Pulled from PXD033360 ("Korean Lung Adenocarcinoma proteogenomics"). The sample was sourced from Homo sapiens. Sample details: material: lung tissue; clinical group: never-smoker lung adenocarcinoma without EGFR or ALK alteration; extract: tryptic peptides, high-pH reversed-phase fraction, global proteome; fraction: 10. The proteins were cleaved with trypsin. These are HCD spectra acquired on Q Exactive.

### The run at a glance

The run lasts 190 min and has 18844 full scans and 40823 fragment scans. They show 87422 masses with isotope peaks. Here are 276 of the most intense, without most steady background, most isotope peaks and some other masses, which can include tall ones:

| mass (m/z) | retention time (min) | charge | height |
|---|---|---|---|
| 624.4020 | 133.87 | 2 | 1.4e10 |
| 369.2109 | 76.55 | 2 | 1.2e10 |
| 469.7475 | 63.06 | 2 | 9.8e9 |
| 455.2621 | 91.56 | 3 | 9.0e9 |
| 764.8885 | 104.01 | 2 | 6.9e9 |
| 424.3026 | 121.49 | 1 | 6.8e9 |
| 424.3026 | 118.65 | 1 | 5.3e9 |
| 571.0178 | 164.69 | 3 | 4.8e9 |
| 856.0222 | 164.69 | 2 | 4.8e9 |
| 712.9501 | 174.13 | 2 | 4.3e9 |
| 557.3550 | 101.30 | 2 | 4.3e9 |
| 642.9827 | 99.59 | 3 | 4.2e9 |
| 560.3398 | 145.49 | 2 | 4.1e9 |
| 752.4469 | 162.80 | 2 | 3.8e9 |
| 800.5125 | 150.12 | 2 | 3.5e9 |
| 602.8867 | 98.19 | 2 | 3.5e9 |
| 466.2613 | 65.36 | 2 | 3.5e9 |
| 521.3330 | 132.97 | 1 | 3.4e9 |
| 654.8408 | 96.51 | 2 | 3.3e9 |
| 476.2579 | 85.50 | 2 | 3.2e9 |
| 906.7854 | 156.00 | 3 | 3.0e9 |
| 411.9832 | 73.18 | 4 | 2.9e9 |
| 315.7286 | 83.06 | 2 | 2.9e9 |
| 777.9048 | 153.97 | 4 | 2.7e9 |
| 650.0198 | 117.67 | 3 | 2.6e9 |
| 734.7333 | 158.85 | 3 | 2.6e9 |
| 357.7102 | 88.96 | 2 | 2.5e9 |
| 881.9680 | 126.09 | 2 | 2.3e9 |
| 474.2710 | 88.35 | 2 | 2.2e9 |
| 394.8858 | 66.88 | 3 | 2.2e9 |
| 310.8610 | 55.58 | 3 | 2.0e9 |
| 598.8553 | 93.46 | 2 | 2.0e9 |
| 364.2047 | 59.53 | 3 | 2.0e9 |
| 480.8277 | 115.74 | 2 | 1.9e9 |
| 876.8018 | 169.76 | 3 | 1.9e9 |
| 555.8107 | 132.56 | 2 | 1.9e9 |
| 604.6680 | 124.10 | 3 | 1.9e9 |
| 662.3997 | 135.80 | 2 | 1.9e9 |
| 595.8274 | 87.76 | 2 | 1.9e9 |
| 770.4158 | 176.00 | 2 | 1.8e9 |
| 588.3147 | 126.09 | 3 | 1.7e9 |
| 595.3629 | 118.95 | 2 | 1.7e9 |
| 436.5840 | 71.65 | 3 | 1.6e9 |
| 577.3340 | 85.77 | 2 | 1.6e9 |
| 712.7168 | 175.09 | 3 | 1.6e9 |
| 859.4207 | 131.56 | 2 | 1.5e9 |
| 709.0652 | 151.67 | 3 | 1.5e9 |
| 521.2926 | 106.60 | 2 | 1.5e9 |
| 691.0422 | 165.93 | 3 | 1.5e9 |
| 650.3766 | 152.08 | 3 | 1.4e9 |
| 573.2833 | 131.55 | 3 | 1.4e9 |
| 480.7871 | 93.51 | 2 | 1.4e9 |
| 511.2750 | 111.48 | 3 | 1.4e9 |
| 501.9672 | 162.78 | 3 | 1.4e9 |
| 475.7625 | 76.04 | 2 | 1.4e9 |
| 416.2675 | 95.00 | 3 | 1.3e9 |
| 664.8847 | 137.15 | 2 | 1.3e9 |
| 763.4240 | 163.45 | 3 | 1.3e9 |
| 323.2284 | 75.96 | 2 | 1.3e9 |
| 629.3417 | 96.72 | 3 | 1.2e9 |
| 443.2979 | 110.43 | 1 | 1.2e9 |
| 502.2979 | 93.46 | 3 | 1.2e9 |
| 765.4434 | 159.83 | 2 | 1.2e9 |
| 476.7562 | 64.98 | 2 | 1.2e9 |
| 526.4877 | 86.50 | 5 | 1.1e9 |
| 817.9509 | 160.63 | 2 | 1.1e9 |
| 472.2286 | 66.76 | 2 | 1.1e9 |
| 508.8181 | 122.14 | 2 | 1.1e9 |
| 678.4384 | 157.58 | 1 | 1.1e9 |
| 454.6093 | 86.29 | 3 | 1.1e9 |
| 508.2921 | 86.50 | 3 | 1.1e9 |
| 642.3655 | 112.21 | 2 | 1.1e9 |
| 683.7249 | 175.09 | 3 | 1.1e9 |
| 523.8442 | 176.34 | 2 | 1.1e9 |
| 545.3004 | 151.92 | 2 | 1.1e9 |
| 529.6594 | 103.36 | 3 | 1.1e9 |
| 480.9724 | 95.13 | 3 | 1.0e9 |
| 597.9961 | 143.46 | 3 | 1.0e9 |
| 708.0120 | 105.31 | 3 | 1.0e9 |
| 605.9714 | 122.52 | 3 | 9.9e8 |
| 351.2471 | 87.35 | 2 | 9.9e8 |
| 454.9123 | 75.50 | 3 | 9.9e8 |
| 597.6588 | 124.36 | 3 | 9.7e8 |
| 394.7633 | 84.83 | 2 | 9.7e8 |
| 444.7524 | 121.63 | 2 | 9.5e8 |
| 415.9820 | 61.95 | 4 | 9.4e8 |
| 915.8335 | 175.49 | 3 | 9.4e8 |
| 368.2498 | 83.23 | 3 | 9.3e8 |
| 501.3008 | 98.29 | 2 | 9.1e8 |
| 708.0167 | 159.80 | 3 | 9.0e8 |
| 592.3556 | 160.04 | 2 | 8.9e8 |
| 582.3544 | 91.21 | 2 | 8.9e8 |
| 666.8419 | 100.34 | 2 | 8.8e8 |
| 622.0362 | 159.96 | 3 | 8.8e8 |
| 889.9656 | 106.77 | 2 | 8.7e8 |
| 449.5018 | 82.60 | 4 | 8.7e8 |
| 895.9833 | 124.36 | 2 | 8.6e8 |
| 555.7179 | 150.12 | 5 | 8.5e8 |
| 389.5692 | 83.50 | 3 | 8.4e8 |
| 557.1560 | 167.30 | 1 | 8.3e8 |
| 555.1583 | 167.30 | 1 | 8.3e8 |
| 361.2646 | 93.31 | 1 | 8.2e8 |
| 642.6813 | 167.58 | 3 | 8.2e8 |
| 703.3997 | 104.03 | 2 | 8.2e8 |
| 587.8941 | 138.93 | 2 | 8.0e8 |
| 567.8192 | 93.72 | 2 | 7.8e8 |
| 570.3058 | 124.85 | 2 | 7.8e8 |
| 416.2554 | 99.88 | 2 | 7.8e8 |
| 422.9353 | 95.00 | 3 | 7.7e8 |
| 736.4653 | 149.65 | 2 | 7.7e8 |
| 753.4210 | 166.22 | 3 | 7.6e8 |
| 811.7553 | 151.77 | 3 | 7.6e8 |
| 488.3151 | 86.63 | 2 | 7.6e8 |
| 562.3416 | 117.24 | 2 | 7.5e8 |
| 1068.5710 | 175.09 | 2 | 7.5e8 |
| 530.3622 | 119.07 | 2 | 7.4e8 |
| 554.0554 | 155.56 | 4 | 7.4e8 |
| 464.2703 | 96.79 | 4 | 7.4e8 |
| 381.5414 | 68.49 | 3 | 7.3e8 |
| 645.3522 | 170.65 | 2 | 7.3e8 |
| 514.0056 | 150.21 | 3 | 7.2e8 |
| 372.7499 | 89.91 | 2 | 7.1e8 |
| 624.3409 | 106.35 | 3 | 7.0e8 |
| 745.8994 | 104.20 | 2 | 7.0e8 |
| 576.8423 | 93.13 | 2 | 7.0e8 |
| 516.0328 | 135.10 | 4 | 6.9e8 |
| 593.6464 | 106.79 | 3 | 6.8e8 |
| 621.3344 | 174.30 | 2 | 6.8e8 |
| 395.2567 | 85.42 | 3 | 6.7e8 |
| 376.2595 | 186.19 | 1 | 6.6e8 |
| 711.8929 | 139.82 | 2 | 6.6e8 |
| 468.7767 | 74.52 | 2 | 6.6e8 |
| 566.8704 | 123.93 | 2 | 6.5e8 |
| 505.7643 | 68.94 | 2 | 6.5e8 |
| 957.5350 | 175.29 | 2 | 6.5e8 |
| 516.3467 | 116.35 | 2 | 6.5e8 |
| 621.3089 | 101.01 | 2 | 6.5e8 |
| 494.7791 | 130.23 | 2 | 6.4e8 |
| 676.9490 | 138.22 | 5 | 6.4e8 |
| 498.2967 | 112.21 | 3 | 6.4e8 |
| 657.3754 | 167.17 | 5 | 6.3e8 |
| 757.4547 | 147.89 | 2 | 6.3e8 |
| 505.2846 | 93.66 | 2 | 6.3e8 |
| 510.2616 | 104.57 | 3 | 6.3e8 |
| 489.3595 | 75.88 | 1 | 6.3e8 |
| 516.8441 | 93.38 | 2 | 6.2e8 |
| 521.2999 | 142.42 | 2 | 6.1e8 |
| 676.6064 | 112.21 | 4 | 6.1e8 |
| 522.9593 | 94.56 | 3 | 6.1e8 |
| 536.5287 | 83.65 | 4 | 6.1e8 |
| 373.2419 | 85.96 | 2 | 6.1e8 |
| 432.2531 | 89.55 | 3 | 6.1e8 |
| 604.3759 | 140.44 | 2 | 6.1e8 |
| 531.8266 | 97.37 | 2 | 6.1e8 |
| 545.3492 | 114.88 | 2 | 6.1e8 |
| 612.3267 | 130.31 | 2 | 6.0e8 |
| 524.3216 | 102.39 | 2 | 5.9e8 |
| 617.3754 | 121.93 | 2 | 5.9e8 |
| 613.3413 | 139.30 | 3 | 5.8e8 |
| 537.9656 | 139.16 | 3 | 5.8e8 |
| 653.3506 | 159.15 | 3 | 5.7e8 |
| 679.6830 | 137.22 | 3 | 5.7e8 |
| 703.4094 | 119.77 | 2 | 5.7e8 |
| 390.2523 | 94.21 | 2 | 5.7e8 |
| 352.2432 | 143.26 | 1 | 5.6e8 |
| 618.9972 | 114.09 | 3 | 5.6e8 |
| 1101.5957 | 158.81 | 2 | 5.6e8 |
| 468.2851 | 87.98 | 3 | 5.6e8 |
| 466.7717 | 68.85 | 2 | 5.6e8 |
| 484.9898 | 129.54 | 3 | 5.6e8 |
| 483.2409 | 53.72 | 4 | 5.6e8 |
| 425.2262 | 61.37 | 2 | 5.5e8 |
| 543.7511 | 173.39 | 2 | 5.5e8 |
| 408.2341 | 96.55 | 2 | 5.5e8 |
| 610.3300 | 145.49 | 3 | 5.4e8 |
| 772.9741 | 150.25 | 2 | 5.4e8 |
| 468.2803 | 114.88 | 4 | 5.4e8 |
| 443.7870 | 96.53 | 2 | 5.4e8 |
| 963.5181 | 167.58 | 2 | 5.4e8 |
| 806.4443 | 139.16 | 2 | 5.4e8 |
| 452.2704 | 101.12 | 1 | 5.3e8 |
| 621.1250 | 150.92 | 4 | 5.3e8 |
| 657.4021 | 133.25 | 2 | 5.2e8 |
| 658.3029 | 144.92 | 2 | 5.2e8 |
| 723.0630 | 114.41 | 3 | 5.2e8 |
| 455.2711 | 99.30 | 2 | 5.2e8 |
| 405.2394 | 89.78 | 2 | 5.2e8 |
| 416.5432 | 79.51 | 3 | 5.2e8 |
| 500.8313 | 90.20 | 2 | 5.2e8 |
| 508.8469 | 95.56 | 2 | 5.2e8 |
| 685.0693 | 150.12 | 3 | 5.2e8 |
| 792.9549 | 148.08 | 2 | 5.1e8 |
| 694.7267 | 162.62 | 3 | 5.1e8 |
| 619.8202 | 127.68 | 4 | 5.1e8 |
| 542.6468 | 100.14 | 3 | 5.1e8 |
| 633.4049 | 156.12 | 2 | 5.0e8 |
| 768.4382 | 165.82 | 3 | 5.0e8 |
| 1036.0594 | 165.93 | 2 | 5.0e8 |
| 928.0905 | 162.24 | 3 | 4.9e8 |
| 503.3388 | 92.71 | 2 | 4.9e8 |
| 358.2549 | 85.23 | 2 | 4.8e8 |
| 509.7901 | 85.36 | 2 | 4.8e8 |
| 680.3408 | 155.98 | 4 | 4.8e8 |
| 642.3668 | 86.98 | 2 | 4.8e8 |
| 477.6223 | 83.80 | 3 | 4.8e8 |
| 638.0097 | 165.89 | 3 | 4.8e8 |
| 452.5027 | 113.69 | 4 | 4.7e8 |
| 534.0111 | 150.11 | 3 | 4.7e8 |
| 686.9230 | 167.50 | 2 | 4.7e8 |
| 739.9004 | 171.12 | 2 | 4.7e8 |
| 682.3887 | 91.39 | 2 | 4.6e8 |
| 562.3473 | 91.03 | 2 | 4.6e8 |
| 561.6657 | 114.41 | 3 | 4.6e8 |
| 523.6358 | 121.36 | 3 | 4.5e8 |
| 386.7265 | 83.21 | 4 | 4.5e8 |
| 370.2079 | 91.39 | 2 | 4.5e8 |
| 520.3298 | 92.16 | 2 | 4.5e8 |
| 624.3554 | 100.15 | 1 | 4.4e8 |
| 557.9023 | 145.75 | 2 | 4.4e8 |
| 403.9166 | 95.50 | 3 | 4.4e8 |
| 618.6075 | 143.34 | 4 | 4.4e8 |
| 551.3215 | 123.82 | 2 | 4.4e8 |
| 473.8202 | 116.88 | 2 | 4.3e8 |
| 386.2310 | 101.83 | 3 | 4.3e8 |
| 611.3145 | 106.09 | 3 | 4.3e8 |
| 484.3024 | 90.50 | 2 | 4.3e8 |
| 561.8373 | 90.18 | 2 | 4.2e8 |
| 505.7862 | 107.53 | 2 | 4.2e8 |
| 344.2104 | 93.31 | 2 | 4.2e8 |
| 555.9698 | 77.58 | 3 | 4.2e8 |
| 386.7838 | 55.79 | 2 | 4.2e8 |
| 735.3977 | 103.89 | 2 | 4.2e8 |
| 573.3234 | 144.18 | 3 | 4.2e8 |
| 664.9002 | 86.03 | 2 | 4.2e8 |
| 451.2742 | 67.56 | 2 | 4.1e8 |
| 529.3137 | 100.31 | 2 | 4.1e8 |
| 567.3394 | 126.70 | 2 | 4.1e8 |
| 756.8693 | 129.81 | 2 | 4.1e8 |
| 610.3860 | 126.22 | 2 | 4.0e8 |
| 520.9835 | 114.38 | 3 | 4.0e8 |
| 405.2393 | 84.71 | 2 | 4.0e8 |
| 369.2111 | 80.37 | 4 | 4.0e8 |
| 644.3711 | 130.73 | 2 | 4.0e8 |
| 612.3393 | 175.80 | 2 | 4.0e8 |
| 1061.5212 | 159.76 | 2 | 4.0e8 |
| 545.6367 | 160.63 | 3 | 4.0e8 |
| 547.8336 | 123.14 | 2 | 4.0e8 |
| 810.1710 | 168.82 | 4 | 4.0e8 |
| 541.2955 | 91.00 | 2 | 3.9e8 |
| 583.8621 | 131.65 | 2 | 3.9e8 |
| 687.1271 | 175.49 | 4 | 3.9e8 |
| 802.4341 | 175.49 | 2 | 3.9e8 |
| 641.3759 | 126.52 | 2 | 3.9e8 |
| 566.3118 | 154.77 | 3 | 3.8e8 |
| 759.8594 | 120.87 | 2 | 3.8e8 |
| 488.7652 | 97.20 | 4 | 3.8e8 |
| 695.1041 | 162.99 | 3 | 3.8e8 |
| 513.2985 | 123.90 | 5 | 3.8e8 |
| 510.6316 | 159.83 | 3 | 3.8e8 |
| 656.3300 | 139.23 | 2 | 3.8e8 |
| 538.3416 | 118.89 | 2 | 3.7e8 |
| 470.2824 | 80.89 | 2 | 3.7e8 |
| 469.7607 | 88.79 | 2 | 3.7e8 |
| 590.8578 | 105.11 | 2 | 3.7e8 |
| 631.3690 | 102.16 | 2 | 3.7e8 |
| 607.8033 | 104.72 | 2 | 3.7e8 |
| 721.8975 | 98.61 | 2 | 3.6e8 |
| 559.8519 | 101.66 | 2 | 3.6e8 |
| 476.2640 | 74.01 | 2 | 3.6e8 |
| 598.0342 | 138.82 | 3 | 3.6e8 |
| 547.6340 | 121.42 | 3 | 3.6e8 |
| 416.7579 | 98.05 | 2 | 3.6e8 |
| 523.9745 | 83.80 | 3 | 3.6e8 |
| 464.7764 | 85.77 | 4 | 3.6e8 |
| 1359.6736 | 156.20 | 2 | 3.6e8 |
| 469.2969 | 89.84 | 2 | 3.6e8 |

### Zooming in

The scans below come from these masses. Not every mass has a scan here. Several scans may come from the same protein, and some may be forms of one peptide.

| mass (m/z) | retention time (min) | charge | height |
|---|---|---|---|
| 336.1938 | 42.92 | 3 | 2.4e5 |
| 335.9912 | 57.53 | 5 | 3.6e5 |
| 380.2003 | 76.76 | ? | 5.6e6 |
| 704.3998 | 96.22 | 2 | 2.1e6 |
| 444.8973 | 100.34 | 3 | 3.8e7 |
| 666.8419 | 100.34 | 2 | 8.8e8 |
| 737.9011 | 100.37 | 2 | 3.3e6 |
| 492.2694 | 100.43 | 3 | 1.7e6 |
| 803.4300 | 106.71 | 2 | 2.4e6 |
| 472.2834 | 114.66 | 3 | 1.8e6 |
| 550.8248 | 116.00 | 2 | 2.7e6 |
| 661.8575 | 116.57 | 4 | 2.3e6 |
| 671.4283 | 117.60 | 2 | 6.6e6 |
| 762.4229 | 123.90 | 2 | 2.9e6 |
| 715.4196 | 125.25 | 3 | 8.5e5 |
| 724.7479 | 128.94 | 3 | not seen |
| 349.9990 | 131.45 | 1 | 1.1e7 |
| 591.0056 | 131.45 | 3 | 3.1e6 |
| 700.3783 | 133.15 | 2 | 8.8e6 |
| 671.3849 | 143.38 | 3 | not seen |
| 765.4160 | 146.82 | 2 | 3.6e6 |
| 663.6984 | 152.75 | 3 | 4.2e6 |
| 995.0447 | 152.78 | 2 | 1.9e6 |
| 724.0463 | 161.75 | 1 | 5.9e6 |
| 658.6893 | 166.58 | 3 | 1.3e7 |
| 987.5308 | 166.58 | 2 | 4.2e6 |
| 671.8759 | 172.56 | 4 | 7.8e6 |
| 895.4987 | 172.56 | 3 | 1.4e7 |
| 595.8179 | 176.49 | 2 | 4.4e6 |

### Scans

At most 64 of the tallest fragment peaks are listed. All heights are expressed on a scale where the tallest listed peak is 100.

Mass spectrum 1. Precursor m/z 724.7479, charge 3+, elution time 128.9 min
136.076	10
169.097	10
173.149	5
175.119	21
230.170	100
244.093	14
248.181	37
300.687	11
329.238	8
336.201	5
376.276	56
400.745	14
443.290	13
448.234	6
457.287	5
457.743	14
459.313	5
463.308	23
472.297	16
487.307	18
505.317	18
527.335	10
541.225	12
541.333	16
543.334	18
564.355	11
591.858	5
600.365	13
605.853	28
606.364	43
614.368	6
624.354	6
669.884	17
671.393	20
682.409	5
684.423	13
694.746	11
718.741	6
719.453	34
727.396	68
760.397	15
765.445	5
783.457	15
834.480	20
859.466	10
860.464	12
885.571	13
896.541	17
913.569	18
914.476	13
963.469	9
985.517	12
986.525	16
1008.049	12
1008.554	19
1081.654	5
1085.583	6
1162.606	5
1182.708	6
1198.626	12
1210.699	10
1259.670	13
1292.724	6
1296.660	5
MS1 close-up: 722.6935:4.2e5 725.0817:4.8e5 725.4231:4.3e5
Match: (+229.16)-ALRETLPAEQDLTT(+27.99)K(+229.16)
Probability: 85%
Source protein: Proteasome subunit alpha type-1 (PSMA1, P25786)
Fragment assignments: 230.170 cleaved tag; 727.396 b11^2; 376.276 y1; 606.364 y3; 719.453 y4; 605.853 b9^2; 834.480 y5; 913.569 b6; 487.307 y2-18; 505.317 y2; 896.541 b6-17; 669.884 b10^2; 541.333 b8^2; 783.457 b5-17; 244.093 int(QD); 400.745 b5^2; 885.571 a6; 1259.670 y9; 541.225 int(PAEQD); 169.097 int(PA); 1210.699 b9; 718.741 p-18^3; 1182.708 a9; 682.409 b4-17; 1081.654 b8; 1162.606 y8; 457.287 b6^2

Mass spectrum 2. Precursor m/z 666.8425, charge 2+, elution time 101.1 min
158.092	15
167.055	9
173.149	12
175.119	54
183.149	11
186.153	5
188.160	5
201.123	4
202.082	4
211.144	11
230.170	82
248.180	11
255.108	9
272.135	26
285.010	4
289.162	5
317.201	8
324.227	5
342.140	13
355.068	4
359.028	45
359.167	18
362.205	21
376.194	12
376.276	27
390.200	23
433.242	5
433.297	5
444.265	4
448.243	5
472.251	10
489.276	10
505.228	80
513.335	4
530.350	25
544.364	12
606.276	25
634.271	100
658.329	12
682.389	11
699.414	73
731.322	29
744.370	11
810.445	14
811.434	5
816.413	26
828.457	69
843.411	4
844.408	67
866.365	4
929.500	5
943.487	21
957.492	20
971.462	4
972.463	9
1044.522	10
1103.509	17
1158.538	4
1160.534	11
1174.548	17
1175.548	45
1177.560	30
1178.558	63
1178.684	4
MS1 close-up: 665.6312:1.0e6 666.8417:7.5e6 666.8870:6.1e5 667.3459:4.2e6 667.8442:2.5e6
Match: (+229.16)-C(+57.02)DEPILSNR
Probability: 99%
Source protein: Phosphatidylethanolamine-binding protein 1 (PEBP1, P30086)
Fragment assignments: 634.271 b3; 230.170 cleaved tag; 505.228 b2; 699.414 y6; 828.457 y7; 844.408 b5; 175.119 y1; 731.322 b4; 272.135 y2-17; 816.413 a5; 606.276 a3; 390.200 b1; 362.205 a1; 943.487 y8; 957.492 b6; 359.167 y3-17; 158.092 y1-17; 810.445 y7-18; 658.329 p-17^2; 376.194 y3; 211.144 int(PI); 682.389 y6-17; 183.149 int(PI-28); 1044.522 b7; 489.276 y4; 811.434 y7-17; 324.227 int(PIL); 929.500 a6; 289.162 y2; 202.082 int(SN); 201.123 int(LS)

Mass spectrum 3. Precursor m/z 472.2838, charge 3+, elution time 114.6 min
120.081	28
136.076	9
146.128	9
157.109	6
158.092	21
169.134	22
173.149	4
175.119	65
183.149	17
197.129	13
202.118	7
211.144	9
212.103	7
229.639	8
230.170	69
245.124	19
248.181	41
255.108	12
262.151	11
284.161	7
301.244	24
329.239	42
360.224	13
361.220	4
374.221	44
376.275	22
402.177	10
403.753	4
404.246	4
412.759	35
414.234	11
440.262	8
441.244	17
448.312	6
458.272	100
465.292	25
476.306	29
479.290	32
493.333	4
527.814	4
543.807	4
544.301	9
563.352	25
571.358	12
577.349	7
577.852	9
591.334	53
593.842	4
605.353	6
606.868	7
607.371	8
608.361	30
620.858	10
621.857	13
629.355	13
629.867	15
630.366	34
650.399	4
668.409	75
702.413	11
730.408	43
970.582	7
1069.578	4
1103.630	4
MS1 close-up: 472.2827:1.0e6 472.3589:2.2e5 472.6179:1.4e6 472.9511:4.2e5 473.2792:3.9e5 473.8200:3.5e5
Match: (+229.16)-VFDRPLPVSR
Probability: 99%
Source protein: Proteasome subunit alpha type-1 (PSMA1, P25786)
Fragment assignments: 458.272 y4; 668.409 y6; 230.170 cleaved tag; 175.119 y1; 591.334 b3; 374.221 b4^2; 730.408 b4-17; 329.239 b1; 412.759 y7^2; 479.290 b6^2; 476.306 b2; 120.081 imm F; 301.244 a1; 169.134 int(PV-28); 158.092 y1-17; 245.124 y2-17; 183.149 int(PL-28); 441.244 y4-17; 197.129 int(PV); 571.358 y5; 262.151 y2; 414.234 b5-17^2; 211.144 int(PL); 577.852 b8^2 M+1; 229.639 y4^2; 440.262 y4-18; 577.349 b8^2; 284.161 int(PVS); 448.312 a2; 157.109 y1-18; 527.814 b7^2; 650.399 y6-18; 404.246 y7-17^2; 1069.578 y9-17; 361.220 y3; 403.753 y7-18^2; 543.807 y9^2

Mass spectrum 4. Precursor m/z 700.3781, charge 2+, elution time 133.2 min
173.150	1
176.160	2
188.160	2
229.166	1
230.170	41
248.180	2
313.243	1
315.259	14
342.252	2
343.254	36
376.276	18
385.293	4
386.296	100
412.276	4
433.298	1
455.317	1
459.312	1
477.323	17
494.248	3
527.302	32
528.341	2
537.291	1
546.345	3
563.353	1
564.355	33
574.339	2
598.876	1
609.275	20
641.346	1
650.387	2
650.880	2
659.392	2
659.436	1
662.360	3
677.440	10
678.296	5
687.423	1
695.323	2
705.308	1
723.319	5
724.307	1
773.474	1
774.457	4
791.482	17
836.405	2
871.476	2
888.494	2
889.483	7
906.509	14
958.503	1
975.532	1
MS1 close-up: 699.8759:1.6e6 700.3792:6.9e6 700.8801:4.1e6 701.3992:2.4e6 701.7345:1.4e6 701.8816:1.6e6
Match: (+229.16)-LC(+47.98)DNLSTK(+229.16)
Probability: 90%
Source protein: Vitamin D-binding protein (GC, P02774)
Fragment assignments: 230.170 cleaved tag; 343.254 b1; 564.355 y3; 609.275 b3; 376.276 y1; 477.323 y2; 791.482 y5; 906.509 y6; 315.259 a1; 677.440 y4; 889.483 y6-17; 723.319 b4; 774.457 y5-17; 546.345 y3-18; 494.248 b2; 888.494 y6-18; 695.323 a4; 836.405 b5; 773.474 y5-18; 705.308 b4-18; 459.312 y2-18

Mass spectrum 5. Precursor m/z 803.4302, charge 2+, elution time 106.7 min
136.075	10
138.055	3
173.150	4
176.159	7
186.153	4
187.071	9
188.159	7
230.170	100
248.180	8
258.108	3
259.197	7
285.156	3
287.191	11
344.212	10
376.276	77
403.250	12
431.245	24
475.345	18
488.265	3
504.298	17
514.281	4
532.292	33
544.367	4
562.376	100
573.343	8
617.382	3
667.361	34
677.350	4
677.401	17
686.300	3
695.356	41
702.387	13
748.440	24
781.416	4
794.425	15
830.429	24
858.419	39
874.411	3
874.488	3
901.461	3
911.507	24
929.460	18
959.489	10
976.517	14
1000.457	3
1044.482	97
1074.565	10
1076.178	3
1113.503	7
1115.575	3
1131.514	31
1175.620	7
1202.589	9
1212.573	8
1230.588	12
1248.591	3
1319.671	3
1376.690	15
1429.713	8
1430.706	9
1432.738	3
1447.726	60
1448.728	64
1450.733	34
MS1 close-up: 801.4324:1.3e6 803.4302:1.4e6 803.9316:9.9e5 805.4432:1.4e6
Match: (+229.16)-GGSTYYADSVK(+229.16)
Probability: 99%
Source protein: Immunoglobulin heavy variable 3-53 (IGHV3-53, P01767) (or a close relative)
Fragment assignments: 230.170 cleaved tag; 562.376 y3; 1044.482 b8; 376.276 y1; 695.356 b5; 858.419 b6; 667.361 a5; 532.292 b4; 1131.514 b9; 748.440 y5; 431.245 b3; 830.429 a6; 911.507 y6; 475.345 y2; 929.460 b7; 677.401 y4; 504.298 a4; 794.425 p-18^2; 403.250 a3; 1230.588 b10; 287.191 b1; 344.212 b2; 136.075 imm Y; 1074.565 y7; 1202.589 a10; 187.071 int(AD); 1212.573 b10-18; 1175.620 y8; 1113.503 b9-18; 259.197 a1; 514.281 b4-18; 544.367 y3-18; 677.350 b5-18; 901.461 a7; 1319.671 y10

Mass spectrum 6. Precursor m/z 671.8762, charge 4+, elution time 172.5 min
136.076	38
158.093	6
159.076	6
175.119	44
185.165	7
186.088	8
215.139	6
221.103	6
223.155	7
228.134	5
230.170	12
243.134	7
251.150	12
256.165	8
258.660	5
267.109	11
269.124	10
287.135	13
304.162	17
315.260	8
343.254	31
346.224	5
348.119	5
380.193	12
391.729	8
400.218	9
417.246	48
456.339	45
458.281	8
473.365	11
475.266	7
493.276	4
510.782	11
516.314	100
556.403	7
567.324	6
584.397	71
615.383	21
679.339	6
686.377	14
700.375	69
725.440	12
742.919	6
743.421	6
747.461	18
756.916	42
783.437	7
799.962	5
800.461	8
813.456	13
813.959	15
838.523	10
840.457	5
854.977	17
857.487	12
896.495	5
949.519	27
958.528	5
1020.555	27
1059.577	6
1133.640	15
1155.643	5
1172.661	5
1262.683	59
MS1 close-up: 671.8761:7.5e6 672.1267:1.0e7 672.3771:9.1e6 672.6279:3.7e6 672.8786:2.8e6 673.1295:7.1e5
Match: (+229.16)-LLQYSDALEHLLTTGQGVVLER
Probability: 99%
Source protein: NADH dehydrogenase [ubiquinone] 1 alpha subcomplex subunit 10, mitochondrial (NDUFA10, O95299)
Fragment assignments: 516.314 y4; 584.397 b3; 700.375 b10^2; 1262.683 b9; 417.246 y3; 456.339 b2; 175.119 y1; 756.916 b11^2; 136.076 imm Y; 343.254 b1; 1020.555 b7; 949.519 b6; 615.383 y5; 747.461 b4; 304.162 y2; 854.977 b13-18^2; 1133.640 b8; 813.959 b12^2 M+1; 813.456 b12^2; 287.135 y2-17; 230.170 cleaved tag; 857.487 y8; 251.150 int(HL); 380.193 int(LEH); 267.109 int(EH); 400.218 y3-17; 256.165 int(GVV); 186.088 int(GQ); 800.461 y7; 315.260 a1; 391.729 y7-18^2; 783.437 y7-17; 223.155 int(HL-28); 243.134 int(LE); 556.403 a3; 215.139 int(LT); 1059.577 y10; 158.093 y1-17; 159.076 int(TG); 1172.661 y11; 840.457 y8-17; 258.660 y4^2; 958.528 y9; 1155.643 y11-17; 493.276 int(LEHL)

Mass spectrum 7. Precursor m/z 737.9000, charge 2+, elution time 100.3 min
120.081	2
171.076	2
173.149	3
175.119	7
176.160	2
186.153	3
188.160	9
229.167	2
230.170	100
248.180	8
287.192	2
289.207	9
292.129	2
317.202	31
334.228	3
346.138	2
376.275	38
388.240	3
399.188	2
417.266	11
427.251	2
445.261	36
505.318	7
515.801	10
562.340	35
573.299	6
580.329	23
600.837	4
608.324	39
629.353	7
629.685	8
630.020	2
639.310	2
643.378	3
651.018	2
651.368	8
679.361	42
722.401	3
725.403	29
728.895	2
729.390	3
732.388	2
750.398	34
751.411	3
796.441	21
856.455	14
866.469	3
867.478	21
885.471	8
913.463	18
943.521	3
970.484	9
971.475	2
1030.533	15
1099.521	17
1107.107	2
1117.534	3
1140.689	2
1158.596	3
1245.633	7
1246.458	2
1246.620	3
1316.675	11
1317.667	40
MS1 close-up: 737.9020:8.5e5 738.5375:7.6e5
Match: (+229.16)-SQYAAYGEK(+229.16)
Probability: 99%
Source protein: Vitamin D-binding protein (GC, P02774)
Fragment assignments: 230.170 cleaved tag; 679.361 b4; 608.324 b3; 376.275 y1; 445.261 b2; 562.340 y3; 750.398 b5; 317.202 b1; 725.403 y4; 580.329 a3; 796.441 y5; 867.478 y6; 913.463 b6; 1099.521 b8; 1030.533 y7; 417.266 a2; 289.207 a1; 970.484 b7; 651.368 a4; 885.471 a6; 505.318 y2; 729.390 p-17^2; 722.401 a5; 1158.596 y8; 427.251 b2-18; 728.895 p-18^2; 292.129 int(QY); 732.388 b5-18

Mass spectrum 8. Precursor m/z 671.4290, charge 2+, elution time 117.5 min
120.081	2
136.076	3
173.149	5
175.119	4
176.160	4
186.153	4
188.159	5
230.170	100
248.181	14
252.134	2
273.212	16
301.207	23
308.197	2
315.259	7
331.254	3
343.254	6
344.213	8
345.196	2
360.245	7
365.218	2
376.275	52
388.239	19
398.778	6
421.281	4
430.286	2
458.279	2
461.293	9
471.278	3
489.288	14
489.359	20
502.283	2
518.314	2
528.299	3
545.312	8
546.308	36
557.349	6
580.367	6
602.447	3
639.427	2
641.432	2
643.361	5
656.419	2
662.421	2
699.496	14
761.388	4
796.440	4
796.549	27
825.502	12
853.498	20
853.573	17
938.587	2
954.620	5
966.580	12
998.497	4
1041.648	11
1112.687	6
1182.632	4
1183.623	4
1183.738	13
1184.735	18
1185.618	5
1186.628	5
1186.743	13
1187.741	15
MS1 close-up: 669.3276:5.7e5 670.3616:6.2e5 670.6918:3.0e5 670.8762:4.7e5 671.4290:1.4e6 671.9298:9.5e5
Match: (+229.16)-ASTGPPLIK(+229.16)
Probability: 99%
Source protein: Pleckstrin homology domain-containing family A member 2 (PLEKHA2, Q9HB19)
Fragment assignments: 230.170 cleaved tag; 376.275 y1; 546.308 b4; 796.549 y5; 301.207 b1; 489.359 y2; 853.498 b7; 388.239 b2; 853.573 y6; 273.212 a1; 699.496 y4; 489.288 b3; 966.580 b8; 825.502 a7; 1041.648 y8; 461.293 a3; 360.245 a2; 398.778 y5^2; 954.620 y7; 643.361 b5; 421.281 int(PPLI); 528.299 b4-18; 602.447 y3; 471.278 b3-18; 938.587 a8; 365.218 int(GPPL); 662.421 p-18^2; 518.314 a4; 252.134 int(GPP); 308.197 int(PPL)
Another precursor seems to contribute: (+229.16)-ISDSEGFK(+229.16) [z=2] - 430.286 b2; 545.312 b3; 580.367 y3; 761.388 b5; 796.440 y5; 998.497 y7

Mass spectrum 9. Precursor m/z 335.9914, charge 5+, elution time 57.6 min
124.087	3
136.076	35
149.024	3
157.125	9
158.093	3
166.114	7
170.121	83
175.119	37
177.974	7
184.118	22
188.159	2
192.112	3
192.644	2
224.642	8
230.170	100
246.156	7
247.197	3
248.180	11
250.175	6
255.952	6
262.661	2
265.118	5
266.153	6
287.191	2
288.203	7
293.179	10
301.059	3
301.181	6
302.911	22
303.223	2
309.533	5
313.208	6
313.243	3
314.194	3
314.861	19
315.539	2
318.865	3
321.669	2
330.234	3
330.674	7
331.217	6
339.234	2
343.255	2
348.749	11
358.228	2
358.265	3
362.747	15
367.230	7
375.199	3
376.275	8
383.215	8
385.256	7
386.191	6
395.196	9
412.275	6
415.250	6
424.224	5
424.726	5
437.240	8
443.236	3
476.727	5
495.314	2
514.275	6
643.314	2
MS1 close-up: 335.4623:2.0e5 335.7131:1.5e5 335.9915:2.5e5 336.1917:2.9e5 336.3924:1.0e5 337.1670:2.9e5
Match: (+229.16)-HK(+229.16)YEEAERR
Probability: 99%
Source protein: a variant or close relative of Elongation factor 1-delta (EEF1D, P29692)
Fragment assignments: 230.170 cleaved tag; 175.119 y1; 136.076 imm Y; 184.118 b1^2; 362.747 b2^2; 395.196 y6^2; 437.240 y8^3; 166.114 y2^2; 367.230 b1; 330.674 y5^2; 331.217 y2; 514.275 y4-17; 313.208 y2-18; 386.191 y6-18^2; 266.153 y4^2; 476.727 y7^2; 158.093 y1-17; 443.236 y3-17; 314.194 y2-17; 643.314 y5-17; 339.234 a1; 321.669 y5-18^2

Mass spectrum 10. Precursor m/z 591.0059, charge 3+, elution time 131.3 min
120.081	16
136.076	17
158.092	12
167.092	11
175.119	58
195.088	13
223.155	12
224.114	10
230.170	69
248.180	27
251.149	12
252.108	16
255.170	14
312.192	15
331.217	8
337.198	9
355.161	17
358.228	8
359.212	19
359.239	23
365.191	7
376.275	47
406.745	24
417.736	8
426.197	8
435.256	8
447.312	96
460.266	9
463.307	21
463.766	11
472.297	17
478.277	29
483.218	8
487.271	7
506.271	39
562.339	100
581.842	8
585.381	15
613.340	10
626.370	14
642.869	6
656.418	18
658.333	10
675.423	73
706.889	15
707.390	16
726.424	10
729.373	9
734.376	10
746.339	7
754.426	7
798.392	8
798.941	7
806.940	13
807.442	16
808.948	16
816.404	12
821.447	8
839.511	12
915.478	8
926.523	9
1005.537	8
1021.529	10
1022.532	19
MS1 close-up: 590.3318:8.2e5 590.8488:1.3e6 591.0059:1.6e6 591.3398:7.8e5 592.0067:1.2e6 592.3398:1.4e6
Match: (+229.16)-QENGASVILRDIAR
Probability: 99%
Source protein: Elongation factor 1-delta (EEF1D, P29692)
Fragment assignments: 230.170 cleaved tag; 175.119 y1; 359.239 y3; 707.390 y13^2; 706.889 b11^2; 839.511 y7-17; 816.404 b6; 158.092 y1-17; 726.424 y6-17; 658.333 b4; 613.340 y5-17; 729.373 b5; 798.392 b6-18; 915.478 b7; 358.228 b1; 798.941 b13^2; 487.271 b2; 754.426 b12-18^2; 642.869 y12^2

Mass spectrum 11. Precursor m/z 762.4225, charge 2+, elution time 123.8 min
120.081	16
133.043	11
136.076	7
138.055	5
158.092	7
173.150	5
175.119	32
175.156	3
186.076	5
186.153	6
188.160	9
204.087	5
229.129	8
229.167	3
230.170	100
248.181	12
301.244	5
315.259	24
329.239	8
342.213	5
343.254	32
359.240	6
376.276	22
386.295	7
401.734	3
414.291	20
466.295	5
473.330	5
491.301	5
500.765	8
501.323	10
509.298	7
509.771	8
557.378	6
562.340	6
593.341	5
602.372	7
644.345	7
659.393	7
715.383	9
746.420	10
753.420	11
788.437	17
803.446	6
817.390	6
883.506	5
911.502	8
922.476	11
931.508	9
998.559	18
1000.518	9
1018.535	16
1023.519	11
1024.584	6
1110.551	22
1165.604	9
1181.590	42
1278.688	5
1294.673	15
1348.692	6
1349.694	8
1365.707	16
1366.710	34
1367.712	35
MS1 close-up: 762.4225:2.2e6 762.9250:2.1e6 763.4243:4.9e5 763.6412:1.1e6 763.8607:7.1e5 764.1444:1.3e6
Match: (+229.16)-LASTGSGQSFLAR
Probability: 99%
Source protein: Protein Hook homolog 3 (HOOK3, Q86VS8)
Fragment assignments: 230.170 cleaved tag; 1181.590 y12; 343.254 b1; 175.119 y1; 315.259 a1; 1110.551 y11; 414.291 b2; 1018.535 b9; 120.081 imm F; 753.420 p-18^2; 1023.519 y10; 922.476 y9; 746.420 b6; 501.323 b3; 1000.518 b9-18; 1165.604 b10; 931.508 b8; 229.129 y2-17; 602.372 b4; 659.393 b5; 386.295 a2; 158.092 y1-17; 803.446 b7; 359.240 y3; 1278.688 b11; 342.213 y3-17; 473.330 a3; 593.341 y5

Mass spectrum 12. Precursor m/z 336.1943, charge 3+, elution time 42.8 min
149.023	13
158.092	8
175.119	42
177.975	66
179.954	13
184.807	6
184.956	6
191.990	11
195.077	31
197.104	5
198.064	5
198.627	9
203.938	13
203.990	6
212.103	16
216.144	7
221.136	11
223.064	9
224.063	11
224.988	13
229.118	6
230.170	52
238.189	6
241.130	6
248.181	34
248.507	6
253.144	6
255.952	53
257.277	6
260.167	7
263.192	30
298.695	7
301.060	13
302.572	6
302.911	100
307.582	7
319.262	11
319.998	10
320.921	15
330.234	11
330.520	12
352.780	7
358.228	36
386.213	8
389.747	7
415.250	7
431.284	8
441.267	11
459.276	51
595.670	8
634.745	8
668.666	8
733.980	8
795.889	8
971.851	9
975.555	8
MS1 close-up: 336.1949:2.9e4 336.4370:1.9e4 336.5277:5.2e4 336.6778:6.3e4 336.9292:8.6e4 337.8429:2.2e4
Match: unidentified

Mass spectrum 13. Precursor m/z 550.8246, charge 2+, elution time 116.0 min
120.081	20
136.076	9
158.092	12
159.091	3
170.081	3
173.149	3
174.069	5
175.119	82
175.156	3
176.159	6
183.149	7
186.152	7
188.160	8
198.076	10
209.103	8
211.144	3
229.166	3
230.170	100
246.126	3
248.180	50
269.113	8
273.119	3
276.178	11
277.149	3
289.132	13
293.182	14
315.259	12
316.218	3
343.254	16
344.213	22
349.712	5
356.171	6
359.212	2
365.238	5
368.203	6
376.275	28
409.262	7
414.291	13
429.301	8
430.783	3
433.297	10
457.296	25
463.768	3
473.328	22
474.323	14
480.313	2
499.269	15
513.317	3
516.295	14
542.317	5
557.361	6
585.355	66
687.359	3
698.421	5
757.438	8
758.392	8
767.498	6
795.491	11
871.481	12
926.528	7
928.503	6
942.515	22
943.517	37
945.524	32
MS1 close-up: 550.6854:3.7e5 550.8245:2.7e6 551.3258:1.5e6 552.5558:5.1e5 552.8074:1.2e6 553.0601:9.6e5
Match: (+229.16)-NLQPLMR
Probability: 95%
Source protein: E3 ubiquitin-protein ligase RBBP6 (RBBP6, Q7Z6E9)
Fragment assignments: 230.170 cleaved tag; 175.119 y1; 585.355 b3; 457.296 b2; 344.213 b1; 499.269 y4-17; 516.295 y4; 289.132 y2-17; 158.092 y1-17; 795.491 b5; 757.438 y6; 429.301 a2; 926.528 b6; 767.498 a5; 557.361 a3; 542.317 p-17^2; 316.218 a1

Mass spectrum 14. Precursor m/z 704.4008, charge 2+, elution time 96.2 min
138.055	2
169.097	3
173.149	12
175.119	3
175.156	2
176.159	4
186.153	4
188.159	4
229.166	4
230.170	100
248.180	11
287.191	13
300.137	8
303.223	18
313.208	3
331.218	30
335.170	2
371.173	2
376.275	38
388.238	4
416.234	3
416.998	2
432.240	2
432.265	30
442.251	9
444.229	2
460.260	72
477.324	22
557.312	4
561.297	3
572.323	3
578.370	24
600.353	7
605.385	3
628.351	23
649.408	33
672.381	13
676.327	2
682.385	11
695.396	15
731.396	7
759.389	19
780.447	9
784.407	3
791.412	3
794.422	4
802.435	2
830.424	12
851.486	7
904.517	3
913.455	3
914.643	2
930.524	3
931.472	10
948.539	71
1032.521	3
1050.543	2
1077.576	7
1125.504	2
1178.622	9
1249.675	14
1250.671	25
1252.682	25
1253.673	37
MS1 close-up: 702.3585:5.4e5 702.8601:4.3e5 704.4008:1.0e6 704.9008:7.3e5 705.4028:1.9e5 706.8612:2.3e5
Match: (+229.16)-TEPAMATTK(+229.16)
Probability: 99%
Source protein: E3 ubiquitin-protein ligase RBBP6 (RBBP6, Q7Z6E9)
Fragment assignments: 230.170 cleaved tag; 460.260 b2; 948.539 y7; 376.275 y1; 649.408 y4; 331.218 b1; 432.265 a2; 578.370 y3; 628.351 b4; 477.324 y2; 759.389 b5; 303.223 a1; 695.396 p-18^2; 830.424 b6; 931.472 b7; 780.447 y5; 442.251 b2-18; 300.137 int(PAM); 851.486 y6; 731.396 a5; 600.353 a4; 1077.576 y8; 557.312 b3; 1032.521 b8; 930.524 y7-18; 169.097 int(PA); 802.435 a6; 371.173 int(PAMA)

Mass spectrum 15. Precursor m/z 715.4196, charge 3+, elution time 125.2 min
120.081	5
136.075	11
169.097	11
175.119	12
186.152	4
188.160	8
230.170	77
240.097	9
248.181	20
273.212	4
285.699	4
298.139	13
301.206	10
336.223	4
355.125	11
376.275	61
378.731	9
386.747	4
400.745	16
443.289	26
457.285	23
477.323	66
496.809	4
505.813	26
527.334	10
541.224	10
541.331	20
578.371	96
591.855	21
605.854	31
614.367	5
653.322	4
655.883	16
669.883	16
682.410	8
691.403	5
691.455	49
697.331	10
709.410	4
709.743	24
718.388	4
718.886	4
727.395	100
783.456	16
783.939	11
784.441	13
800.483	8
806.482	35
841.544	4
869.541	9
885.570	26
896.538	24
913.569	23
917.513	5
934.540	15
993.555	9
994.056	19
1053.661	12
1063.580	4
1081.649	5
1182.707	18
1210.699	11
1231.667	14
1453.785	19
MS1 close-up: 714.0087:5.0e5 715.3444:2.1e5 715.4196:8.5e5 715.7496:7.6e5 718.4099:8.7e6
Relative to scan 1, the neutral mass is about 27.98 Da lighter. Recurring here: scan 1's b6^2, b8, b8^2, b9, b9^2, b10^2, b11^2 and y1. Shifted by that mass: scan 1's y2 to 477.323, y3 to 578.371, y4 to 691.455, y5 to 806.482, y9 to 1231.667.
Match: (+229.16)-ALRETLPAEQDLTTK(+229.16)
Probability: 90%
Source protein: Proteasome subunit alpha type-1 (PSMA1, P25786)
Fragment assignments: 727.395 b11^2; 578.371 y3; 230.170 cleaved tag; 477.323 y2; 376.275 y1; 691.455 y4; 806.482 y5; 605.854 b9^2; 505.813 b7^2; 885.570 a6; 709.743 p-17^3; 896.538 b6-17; 457.285 b6^2; 913.569 b6; 541.331 b8^2; 1453.785 b11; 1182.707 a9; 400.745 b5^2; 783.456 b5-17; 669.883 b10^2; 934.540 y6; 1231.667 y9; 298.139 int(PAE); 784.441 b12^2 M+1; 1053.661 a8; 783.939 b12^2; 1210.699 b9; 169.097 int(PA); 301.206 b1; 541.224 int(PAEQD); 682.410 b4-17; 800.483 b5; 1081.649 b8; 917.513 y6-17; 718.886 b11-17^2; 285.699 b3^2; 709.410 p-18^3; 273.212 a1; 1063.580 y7; 718.388 b11-18^2; 496.809 b7-18^2

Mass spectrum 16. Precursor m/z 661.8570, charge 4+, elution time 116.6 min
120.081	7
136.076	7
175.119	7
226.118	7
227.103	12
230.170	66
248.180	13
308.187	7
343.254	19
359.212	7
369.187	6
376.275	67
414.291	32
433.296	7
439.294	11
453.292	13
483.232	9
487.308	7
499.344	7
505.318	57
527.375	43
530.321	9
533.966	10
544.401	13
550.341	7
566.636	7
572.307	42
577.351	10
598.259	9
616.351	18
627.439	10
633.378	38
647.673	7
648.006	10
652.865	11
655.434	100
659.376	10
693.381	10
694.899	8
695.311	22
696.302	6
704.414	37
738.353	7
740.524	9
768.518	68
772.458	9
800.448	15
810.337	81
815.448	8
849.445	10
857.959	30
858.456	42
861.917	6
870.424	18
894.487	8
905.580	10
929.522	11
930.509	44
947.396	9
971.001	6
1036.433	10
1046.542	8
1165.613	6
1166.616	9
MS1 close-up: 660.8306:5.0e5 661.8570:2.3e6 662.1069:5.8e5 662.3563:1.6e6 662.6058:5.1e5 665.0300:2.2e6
Match: (+229.16)-LALQLHPDRNPDDPQ(+0.98)AQEK(+229.16)
Probability: 85%
Other candidates: (+229.16)-LALQLHPDRN(+0.98)PDDPQAQEK(+229.16) (prob. 10%)
Localization is not certain.
Source protein: DnaJ homolog subfamily B member 11 (DNAJB11, Q9UBS4)
Fragment assignments (first sequence): 655.434 b4; 768.518 b5; 376.275 y1; 230.170 cleaved tag; 505.318 y2; 930.509 y6; 527.375 b3; 572.307 b13^3; 858.456 b13^2 M+1; 633.378 y3; 704.414 y4; 414.291 b2; 857.959 b13^2; 695.311 int(PDRNPD); 343.254 b1; 870.424 y13^2; 616.351 y3-17; 800.448 b12^2; 453.292 b6^2; 227.103 int(PQ(+0.98)); 648.006 b15^3 M+1; 533.966 b12^3; 627.439 a4; 905.580 b6; 849.445 b13-17^2; 483.232 int(PDRN); 740.524 a5; 815.448 y5-18; 308.187 y3-18^2; 647.673 b15^3; 487.308 y2-18; 861.917 y13-17^2; 369.187 int(PDR); 971.001 b15^2

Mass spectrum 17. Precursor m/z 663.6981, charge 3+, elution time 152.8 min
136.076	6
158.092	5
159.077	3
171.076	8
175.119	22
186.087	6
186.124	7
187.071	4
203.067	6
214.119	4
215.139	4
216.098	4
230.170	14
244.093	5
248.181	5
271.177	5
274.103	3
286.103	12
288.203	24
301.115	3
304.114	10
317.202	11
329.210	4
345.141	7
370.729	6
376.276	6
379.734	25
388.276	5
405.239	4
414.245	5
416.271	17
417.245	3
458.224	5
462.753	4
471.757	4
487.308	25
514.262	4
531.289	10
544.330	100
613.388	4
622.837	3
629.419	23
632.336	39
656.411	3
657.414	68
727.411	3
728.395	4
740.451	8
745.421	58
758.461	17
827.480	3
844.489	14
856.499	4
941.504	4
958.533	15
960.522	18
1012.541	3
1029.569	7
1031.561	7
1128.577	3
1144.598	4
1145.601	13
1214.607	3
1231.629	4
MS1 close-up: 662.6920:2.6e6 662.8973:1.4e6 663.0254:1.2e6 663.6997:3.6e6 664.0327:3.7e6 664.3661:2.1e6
Match: (+229.16)-SVAGITSDANVLTNELR
Probability: 99%
Source protein: Proteasome subunit alpha type-4 (PSMA4, P25789)
Fragment assignments: 544.330 b4; 657.414 b5; 745.421 y6; 632.336 y5; 487.308 b3; 288.203 y2; 629.419 a5; 175.119 y1; 960.522 b8; 416.271 b2; 758.461 b6; 958.533 y8; 844.489 y7; 230.170 cleaved tag; 1145.601 b10; 286.103 int(TSD-18); 317.202 b1; 531.289 y4; 304.114 int(TSD); 740.451 b6-18; 1031.561 b9; 345.141 int(TNE); 1029.569 y9; 186.124 int(NV-28); 203.067 int(SD); 186.087 int(AN); 271.177 y2-17; 388.276 a2; 158.092 y1-17; 244.093 int(NE); 458.224 int(LTNE); 215.139 int(IT); 514.262 y4-17; 216.098 int(TN); 1144.598 y10; 941.504 y8-17; 1231.629 y11; 728.395 y6-17; 187.071 int(DA); 214.119 int(NV); 727.411 y6-18; 301.115 int(DAN); 417.245 y3; 159.077 int(DA-28); 274.103 int(SDA); 827.480 b7-18; 1012.541 y9-17; 1128.577 b10-17; 1214.607 y11-17

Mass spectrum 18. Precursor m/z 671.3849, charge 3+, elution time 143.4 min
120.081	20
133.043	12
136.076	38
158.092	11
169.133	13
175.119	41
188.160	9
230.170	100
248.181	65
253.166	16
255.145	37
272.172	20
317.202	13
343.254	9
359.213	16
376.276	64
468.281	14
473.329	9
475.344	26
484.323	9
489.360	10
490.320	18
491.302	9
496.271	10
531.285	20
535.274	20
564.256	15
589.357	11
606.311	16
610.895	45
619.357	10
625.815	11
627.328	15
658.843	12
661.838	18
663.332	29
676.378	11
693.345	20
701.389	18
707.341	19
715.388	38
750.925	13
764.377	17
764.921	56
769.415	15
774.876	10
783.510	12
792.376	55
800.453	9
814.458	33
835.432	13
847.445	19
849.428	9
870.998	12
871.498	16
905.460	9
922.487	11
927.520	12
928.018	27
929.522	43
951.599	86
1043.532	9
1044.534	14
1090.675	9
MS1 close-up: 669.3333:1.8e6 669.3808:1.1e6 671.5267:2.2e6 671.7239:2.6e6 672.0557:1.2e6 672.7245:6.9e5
Match: (+229.16)-SSMAGELRPASLVVLPR
Probability: 90%
Source protein: Isoform 2 of D-glutamate cyclase, mitochondrial (DGLUCY, Q7Z3D6-2) (or a close relative)
Fragment assignments: 230.170 cleaved tag; 951.599 y9; 764.921 b13^2; 792.376 b6; 610.895 y11^2; 175.119 y1; 715.388 b12^2; 255.145 y2-17; 814.458 b14^2; 663.332 b5; 531.285 b8^2; 272.172 y2; 535.274 b3; 764.377 a6; 871.498 b15^2 M+1; 606.311 b4; 468.281 int(PASLV); 1044.534 b8-17; 317.202 b1; 870.998 b15^2; 783.510 y7; 658.843 b11^2; 158.092 y1-17; 905.460 b7; 484.323 y4; 1090.675 y10-17

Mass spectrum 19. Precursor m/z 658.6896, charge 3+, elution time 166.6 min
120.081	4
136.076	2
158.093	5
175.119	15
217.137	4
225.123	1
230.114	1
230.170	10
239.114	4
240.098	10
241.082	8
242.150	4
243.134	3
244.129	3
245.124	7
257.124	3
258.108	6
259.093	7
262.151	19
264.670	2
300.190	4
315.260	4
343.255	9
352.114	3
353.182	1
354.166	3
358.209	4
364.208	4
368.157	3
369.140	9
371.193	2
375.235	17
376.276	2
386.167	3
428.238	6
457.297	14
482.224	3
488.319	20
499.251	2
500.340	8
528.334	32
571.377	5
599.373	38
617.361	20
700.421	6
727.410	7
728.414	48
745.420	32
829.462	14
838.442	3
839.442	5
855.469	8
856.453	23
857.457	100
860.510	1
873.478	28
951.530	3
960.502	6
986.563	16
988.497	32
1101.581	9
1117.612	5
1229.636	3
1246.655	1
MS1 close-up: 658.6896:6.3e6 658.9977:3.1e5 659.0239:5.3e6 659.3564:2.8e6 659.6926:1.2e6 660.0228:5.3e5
Match: (+229.16)-LNAAEEMLQQELLSR
Probability: 99%
Source protein: Liprin-beta-2 (PPFIBP2, Q8ND30)
Fragment assignments: 857.457 b6; 728.414 b5; 599.373 b4; 745.420 y6; 528.334 b3; 988.497 b7; 873.478 y7; 856.453 y7-17; 488.319 y4; 617.361 y5; 262.151 y2; 375.235 y3; 986.563 y8; 175.119 y1; 829.462 a6; 457.297 b2; 240.098 int(QE-18); 230.170 cleaved tag; 343.255 b1; 1101.581 b8; 241.082 int(EE-18); 500.340 a3; 855.469 y7-18; 727.410 y6-18; 245.124 y2-17; 259.093 int(EE); 960.502 a7; 700.421 a5; 428.238 y7-18^2; 258.108 int(QE); 571.377 a4; 1117.612 y9; 839.442 b6-18; 158.093 y1-17; 358.209 y3-17; 242.150 int(LQ); 315.260 a1; 364.208 y6-18^2; 368.157 int(QQE-18); 386.167 int(QQE); 257.124 int(QQ); 1229.636 b9; 243.134 int(EL); 371.193 int(QEL); 499.251 int(LQQE); 225.123 int(EL-18); 1246.655 y10; 230.114 int(QE-28); 353.182 int(QEL-18)

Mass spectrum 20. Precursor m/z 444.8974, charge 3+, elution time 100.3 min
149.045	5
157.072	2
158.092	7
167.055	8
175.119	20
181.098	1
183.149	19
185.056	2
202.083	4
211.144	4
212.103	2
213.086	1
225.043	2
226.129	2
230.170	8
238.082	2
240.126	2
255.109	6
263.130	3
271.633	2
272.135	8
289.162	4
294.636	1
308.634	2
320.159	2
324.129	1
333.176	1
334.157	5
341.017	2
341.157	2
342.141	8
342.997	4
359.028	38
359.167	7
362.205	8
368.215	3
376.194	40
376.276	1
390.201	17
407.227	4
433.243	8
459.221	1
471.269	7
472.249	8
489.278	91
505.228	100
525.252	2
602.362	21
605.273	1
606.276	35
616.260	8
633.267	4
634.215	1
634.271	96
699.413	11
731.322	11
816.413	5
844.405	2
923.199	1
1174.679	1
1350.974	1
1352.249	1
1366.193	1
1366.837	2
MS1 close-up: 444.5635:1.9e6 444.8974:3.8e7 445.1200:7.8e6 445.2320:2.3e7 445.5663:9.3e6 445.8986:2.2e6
Same neutral mass as scan 2, in a different charge state. The peaks in common include that scan's b3, b4, b5, y1, y2, y3, y4 and y6.
Match: (+229.16)-C(+57.02)DEPILSNR
Probability: 99%
Source protein: Phosphatidylethanolamine-binding protein 1 (PEBP1, P30086)
Fragment assignments: 505.228 b2; 634.271 b3; 489.278 y4; 376.194 y3; 606.276 a3; 602.362 y5; 175.119 y1; 183.149 int(PI-28); 390.201 b1; 731.322 b4; 699.413 y6; 472.249 y8^2; 272.135 y2-17; 230.170 cleaved tag; 616.260 b3-18; 362.205 a1; 359.167 y3-17; 471.269 y4-18; 158.092 y1-17; 816.413 a5; 202.083 int(SN); 289.162 y2; 211.144 int(PI); 844.405 b5

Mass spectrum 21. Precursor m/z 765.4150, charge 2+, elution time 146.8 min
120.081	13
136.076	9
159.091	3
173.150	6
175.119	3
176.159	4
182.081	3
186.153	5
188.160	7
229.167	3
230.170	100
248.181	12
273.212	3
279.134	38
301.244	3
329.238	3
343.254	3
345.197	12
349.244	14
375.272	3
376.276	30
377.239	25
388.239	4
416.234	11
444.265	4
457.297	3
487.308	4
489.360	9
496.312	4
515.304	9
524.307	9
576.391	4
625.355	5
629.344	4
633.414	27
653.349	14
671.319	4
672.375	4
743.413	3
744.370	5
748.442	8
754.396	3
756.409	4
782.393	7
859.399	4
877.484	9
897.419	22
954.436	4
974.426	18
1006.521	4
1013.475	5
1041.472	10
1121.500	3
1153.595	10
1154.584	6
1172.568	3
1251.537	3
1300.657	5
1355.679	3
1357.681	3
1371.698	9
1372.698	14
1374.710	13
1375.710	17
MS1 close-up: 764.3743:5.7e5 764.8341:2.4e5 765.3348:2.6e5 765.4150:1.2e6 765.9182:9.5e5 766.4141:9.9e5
Match: (+229.16)-FFEEDGSLK(+229.16)
Probability: 99%
Source protein: BRCA1-A complex subunit Abraxas 1 (ABRAXAS1, Q6UWZ7)
Fragment assignments: 230.170 cleaved tag; 376.276 y1; 633.414 y4; 377.239 b1; 897.419 b5; 349.244 a1; 653.349 b3; 120.081 imm F; 1041.472 b7; 1153.595 y8; 877.484 y6; 489.360 y2; 524.307 b2; 748.442 y5; 782.393 b4; 1013.475 a7; 625.355 a3; 576.391 y3; 1006.521 y7; 756.409 p-18^2; 954.436 b6; 496.312 a2; 754.396 a4

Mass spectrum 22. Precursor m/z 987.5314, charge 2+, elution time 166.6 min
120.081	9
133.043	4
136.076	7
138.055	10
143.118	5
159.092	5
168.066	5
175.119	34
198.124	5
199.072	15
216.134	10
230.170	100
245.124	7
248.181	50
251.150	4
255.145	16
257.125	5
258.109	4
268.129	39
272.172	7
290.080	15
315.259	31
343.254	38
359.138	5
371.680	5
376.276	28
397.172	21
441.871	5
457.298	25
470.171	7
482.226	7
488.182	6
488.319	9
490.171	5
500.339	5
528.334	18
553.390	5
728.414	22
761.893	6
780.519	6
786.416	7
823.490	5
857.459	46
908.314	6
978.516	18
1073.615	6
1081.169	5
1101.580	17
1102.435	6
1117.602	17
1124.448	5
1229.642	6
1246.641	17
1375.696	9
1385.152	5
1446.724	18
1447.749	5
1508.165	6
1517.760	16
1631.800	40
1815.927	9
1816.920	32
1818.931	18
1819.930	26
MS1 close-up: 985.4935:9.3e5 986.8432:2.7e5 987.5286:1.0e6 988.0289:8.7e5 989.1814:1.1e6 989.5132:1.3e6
Same neutral mass as scan 19, at another charge and at about the same time. Recurring here: scan 19's b5, b6, b8, b9, y1, y4, y9 and y10.
Match: (+229.16)-LNAAEEMLQQELLSR
Probability: 99%
Source protein: Liprin-beta-2 (PPFIBP2, Q8ND30)
Fragment assignments: 230.170 cleaved tag; 857.459 b6; 1631.800 y14; 343.254 b1; 175.119 y1; 315.259 a1; 457.298 b2; 728.414 b5; 978.516 p-18^2; 528.334 b3; 1446.724 y12; 1101.580 b8; 1117.602 y9; 1246.641 y10; 1517.760 y13; 1375.696 y11; 488.319 y4; 245.124 y2-17; 1229.642 b9; 500.339 a3; 257.125 int(QQ); 258.109 int(QE)

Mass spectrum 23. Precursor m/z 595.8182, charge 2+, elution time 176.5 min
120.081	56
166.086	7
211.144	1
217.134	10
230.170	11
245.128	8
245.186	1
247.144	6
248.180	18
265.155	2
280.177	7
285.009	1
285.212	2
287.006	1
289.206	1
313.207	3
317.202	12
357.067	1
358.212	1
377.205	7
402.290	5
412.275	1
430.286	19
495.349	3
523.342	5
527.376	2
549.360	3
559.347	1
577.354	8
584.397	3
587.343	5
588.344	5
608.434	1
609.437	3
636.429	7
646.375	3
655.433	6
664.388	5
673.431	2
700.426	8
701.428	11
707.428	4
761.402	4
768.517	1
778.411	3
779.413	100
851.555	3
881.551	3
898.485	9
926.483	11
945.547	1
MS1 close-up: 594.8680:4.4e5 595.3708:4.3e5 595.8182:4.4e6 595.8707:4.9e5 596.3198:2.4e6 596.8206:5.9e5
Match: (+229.16)-SIFSDFVF
Probability: 99%
Source protein: NADH dehydrogenase [ubiquinone] 1 alpha subcomplex subunit 10, mitochondrial (NDUFA10, O95299)
Fragment assignments: 779.413 b5; 120.081 imm F; 430.286 b2; 317.202 b1; 926.483 b6; 230.170 cleaved tag; 898.485 a6; 577.354 b3; 166.086 y1; 247.144 y2-18; 402.290 a2; 664.388 b4; 761.402 b5-18; 646.375 b4-18; 549.360 a3; 265.155 y2; 289.206 a1; 559.347 b3-18; 412.275 b2-18

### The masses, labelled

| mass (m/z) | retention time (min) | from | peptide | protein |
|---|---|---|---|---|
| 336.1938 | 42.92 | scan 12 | no label | - |
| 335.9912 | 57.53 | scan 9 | (+229.16)-HK(+229.16)YEEAERR | a variant or close relative of EEF1D |
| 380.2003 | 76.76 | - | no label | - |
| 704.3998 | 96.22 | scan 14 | (+229.16)-TEPAMATTK(+229.16) | RBBP6 |
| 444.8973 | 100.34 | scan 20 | (+229.16)-C(+57.02)DEPILSNR | PEBP1 |
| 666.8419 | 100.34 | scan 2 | (+229.16)-C(+57.02)DEPILSNR | PEBP1 |
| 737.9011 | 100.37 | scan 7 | (+229.16)-SQYAAYGEK(+229.16) | GC |
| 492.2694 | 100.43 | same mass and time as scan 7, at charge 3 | (+229.16)-SQYAAYGEK(+229.16) | GC |
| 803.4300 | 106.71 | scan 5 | (+229.16)-GGSTYYADSVK(+229.16) | IGHV3-53 (or a close relative) |
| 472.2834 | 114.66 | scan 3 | (+229.16)-VFDRPLPVSR | PSMA1 |
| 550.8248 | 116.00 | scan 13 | (+229.16)-NLQPLMR | RBBP6 |
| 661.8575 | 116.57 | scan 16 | (+229.16)-LALQLHPDRNPDDPQ(+0.98)AQEK(+229.16) (site uncertain) | DNAJB11 |
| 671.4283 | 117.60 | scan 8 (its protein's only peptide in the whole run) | (+229.16)-ASTGPPLIK(+229.16) | PLEKHA2 (rests on one peptide) |
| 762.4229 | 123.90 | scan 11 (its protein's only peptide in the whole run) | (+229.16)-LASTGSGQSFLAR | HOOK3 (rests on one peptide) |
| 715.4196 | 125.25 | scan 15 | (+229.16)-ALRETLPAEQDLTTK(+229.16) | PSMA1 |
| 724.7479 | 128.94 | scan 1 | (+229.16)-ALRETLPAEQDLTT(+27.99)K(+229.16) | PSMA1 |
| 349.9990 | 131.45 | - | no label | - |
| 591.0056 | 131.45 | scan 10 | (+229.16)-QENGASVILRDIAR | EEF1D |
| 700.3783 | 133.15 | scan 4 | (+229.16)-LC(+47.98)DNLSTK(+229.16) | GC |
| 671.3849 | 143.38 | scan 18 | (+229.16)-SSMAGELRPASLVVLPR | DGLUCY (or a close relative) |
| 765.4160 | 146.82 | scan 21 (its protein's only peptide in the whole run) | (+229.16)-FFEEDGSLK(+229.16) | ABRAXAS1 (rests on one peptide) |
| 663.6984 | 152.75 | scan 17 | (+229.16)-SVAGITSDANVLTNELR | PSMA4 |
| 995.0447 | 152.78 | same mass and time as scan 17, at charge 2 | (+229.16)-SVAGITSDANVLTNELR | PSMA4 |
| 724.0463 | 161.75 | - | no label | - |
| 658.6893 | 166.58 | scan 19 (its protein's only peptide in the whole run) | (+229.16)-LNAAEEMLQQELLSR | PPFIBP2 (rests on one peptide) |
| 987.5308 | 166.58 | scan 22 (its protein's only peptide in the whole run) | (+229.16)-LNAAEEMLQQELLSR | PPFIBP2 (rests on one peptide) |
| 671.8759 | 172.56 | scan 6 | (+229.16)-LLQYSDALEHLLTTGQGVVLER | NDUFA10 |
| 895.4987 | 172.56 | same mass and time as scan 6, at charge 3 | (+229.16)-LLQYSDALEHLLTTGQGVVLER | NDUFA10 |
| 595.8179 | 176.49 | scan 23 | (+229.16)-SIFSDFVF | NDUFA10 |

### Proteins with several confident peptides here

- Scans 1, 3 and 15: 2 peptides of Proteasome subunit alpha type-1 (PSMA1, P25786). These scans cover residues 98-107 and 194-208 of its 263 residues.
- Scans 4 and 7: 2 peptides of Vitamin D-binding protein (GC, P02774). These scans cover residues 221-229 and 285-292 of its 474 residues.
- Scans 6 and 23: 2 peptides of NADH dehydrogenase [ubiquinone] 1 alpha subcomplex subunit 10, mitochondrial (NDUFA10, O95299). These scans cover residues 140-169 of its 355 residues.
- Scans 9 and 10: 2 peptides of Elongation factor 1-delta (EEF1D, P29692) or of its close relatives.
- Scans 13 and 14: 2 peptides of E3 ubiquitin-protein ligase RBBP6 (RBBP6, Q7Z6E9). These scans cover residues 92-100 and 353-359 of its 1792 residues.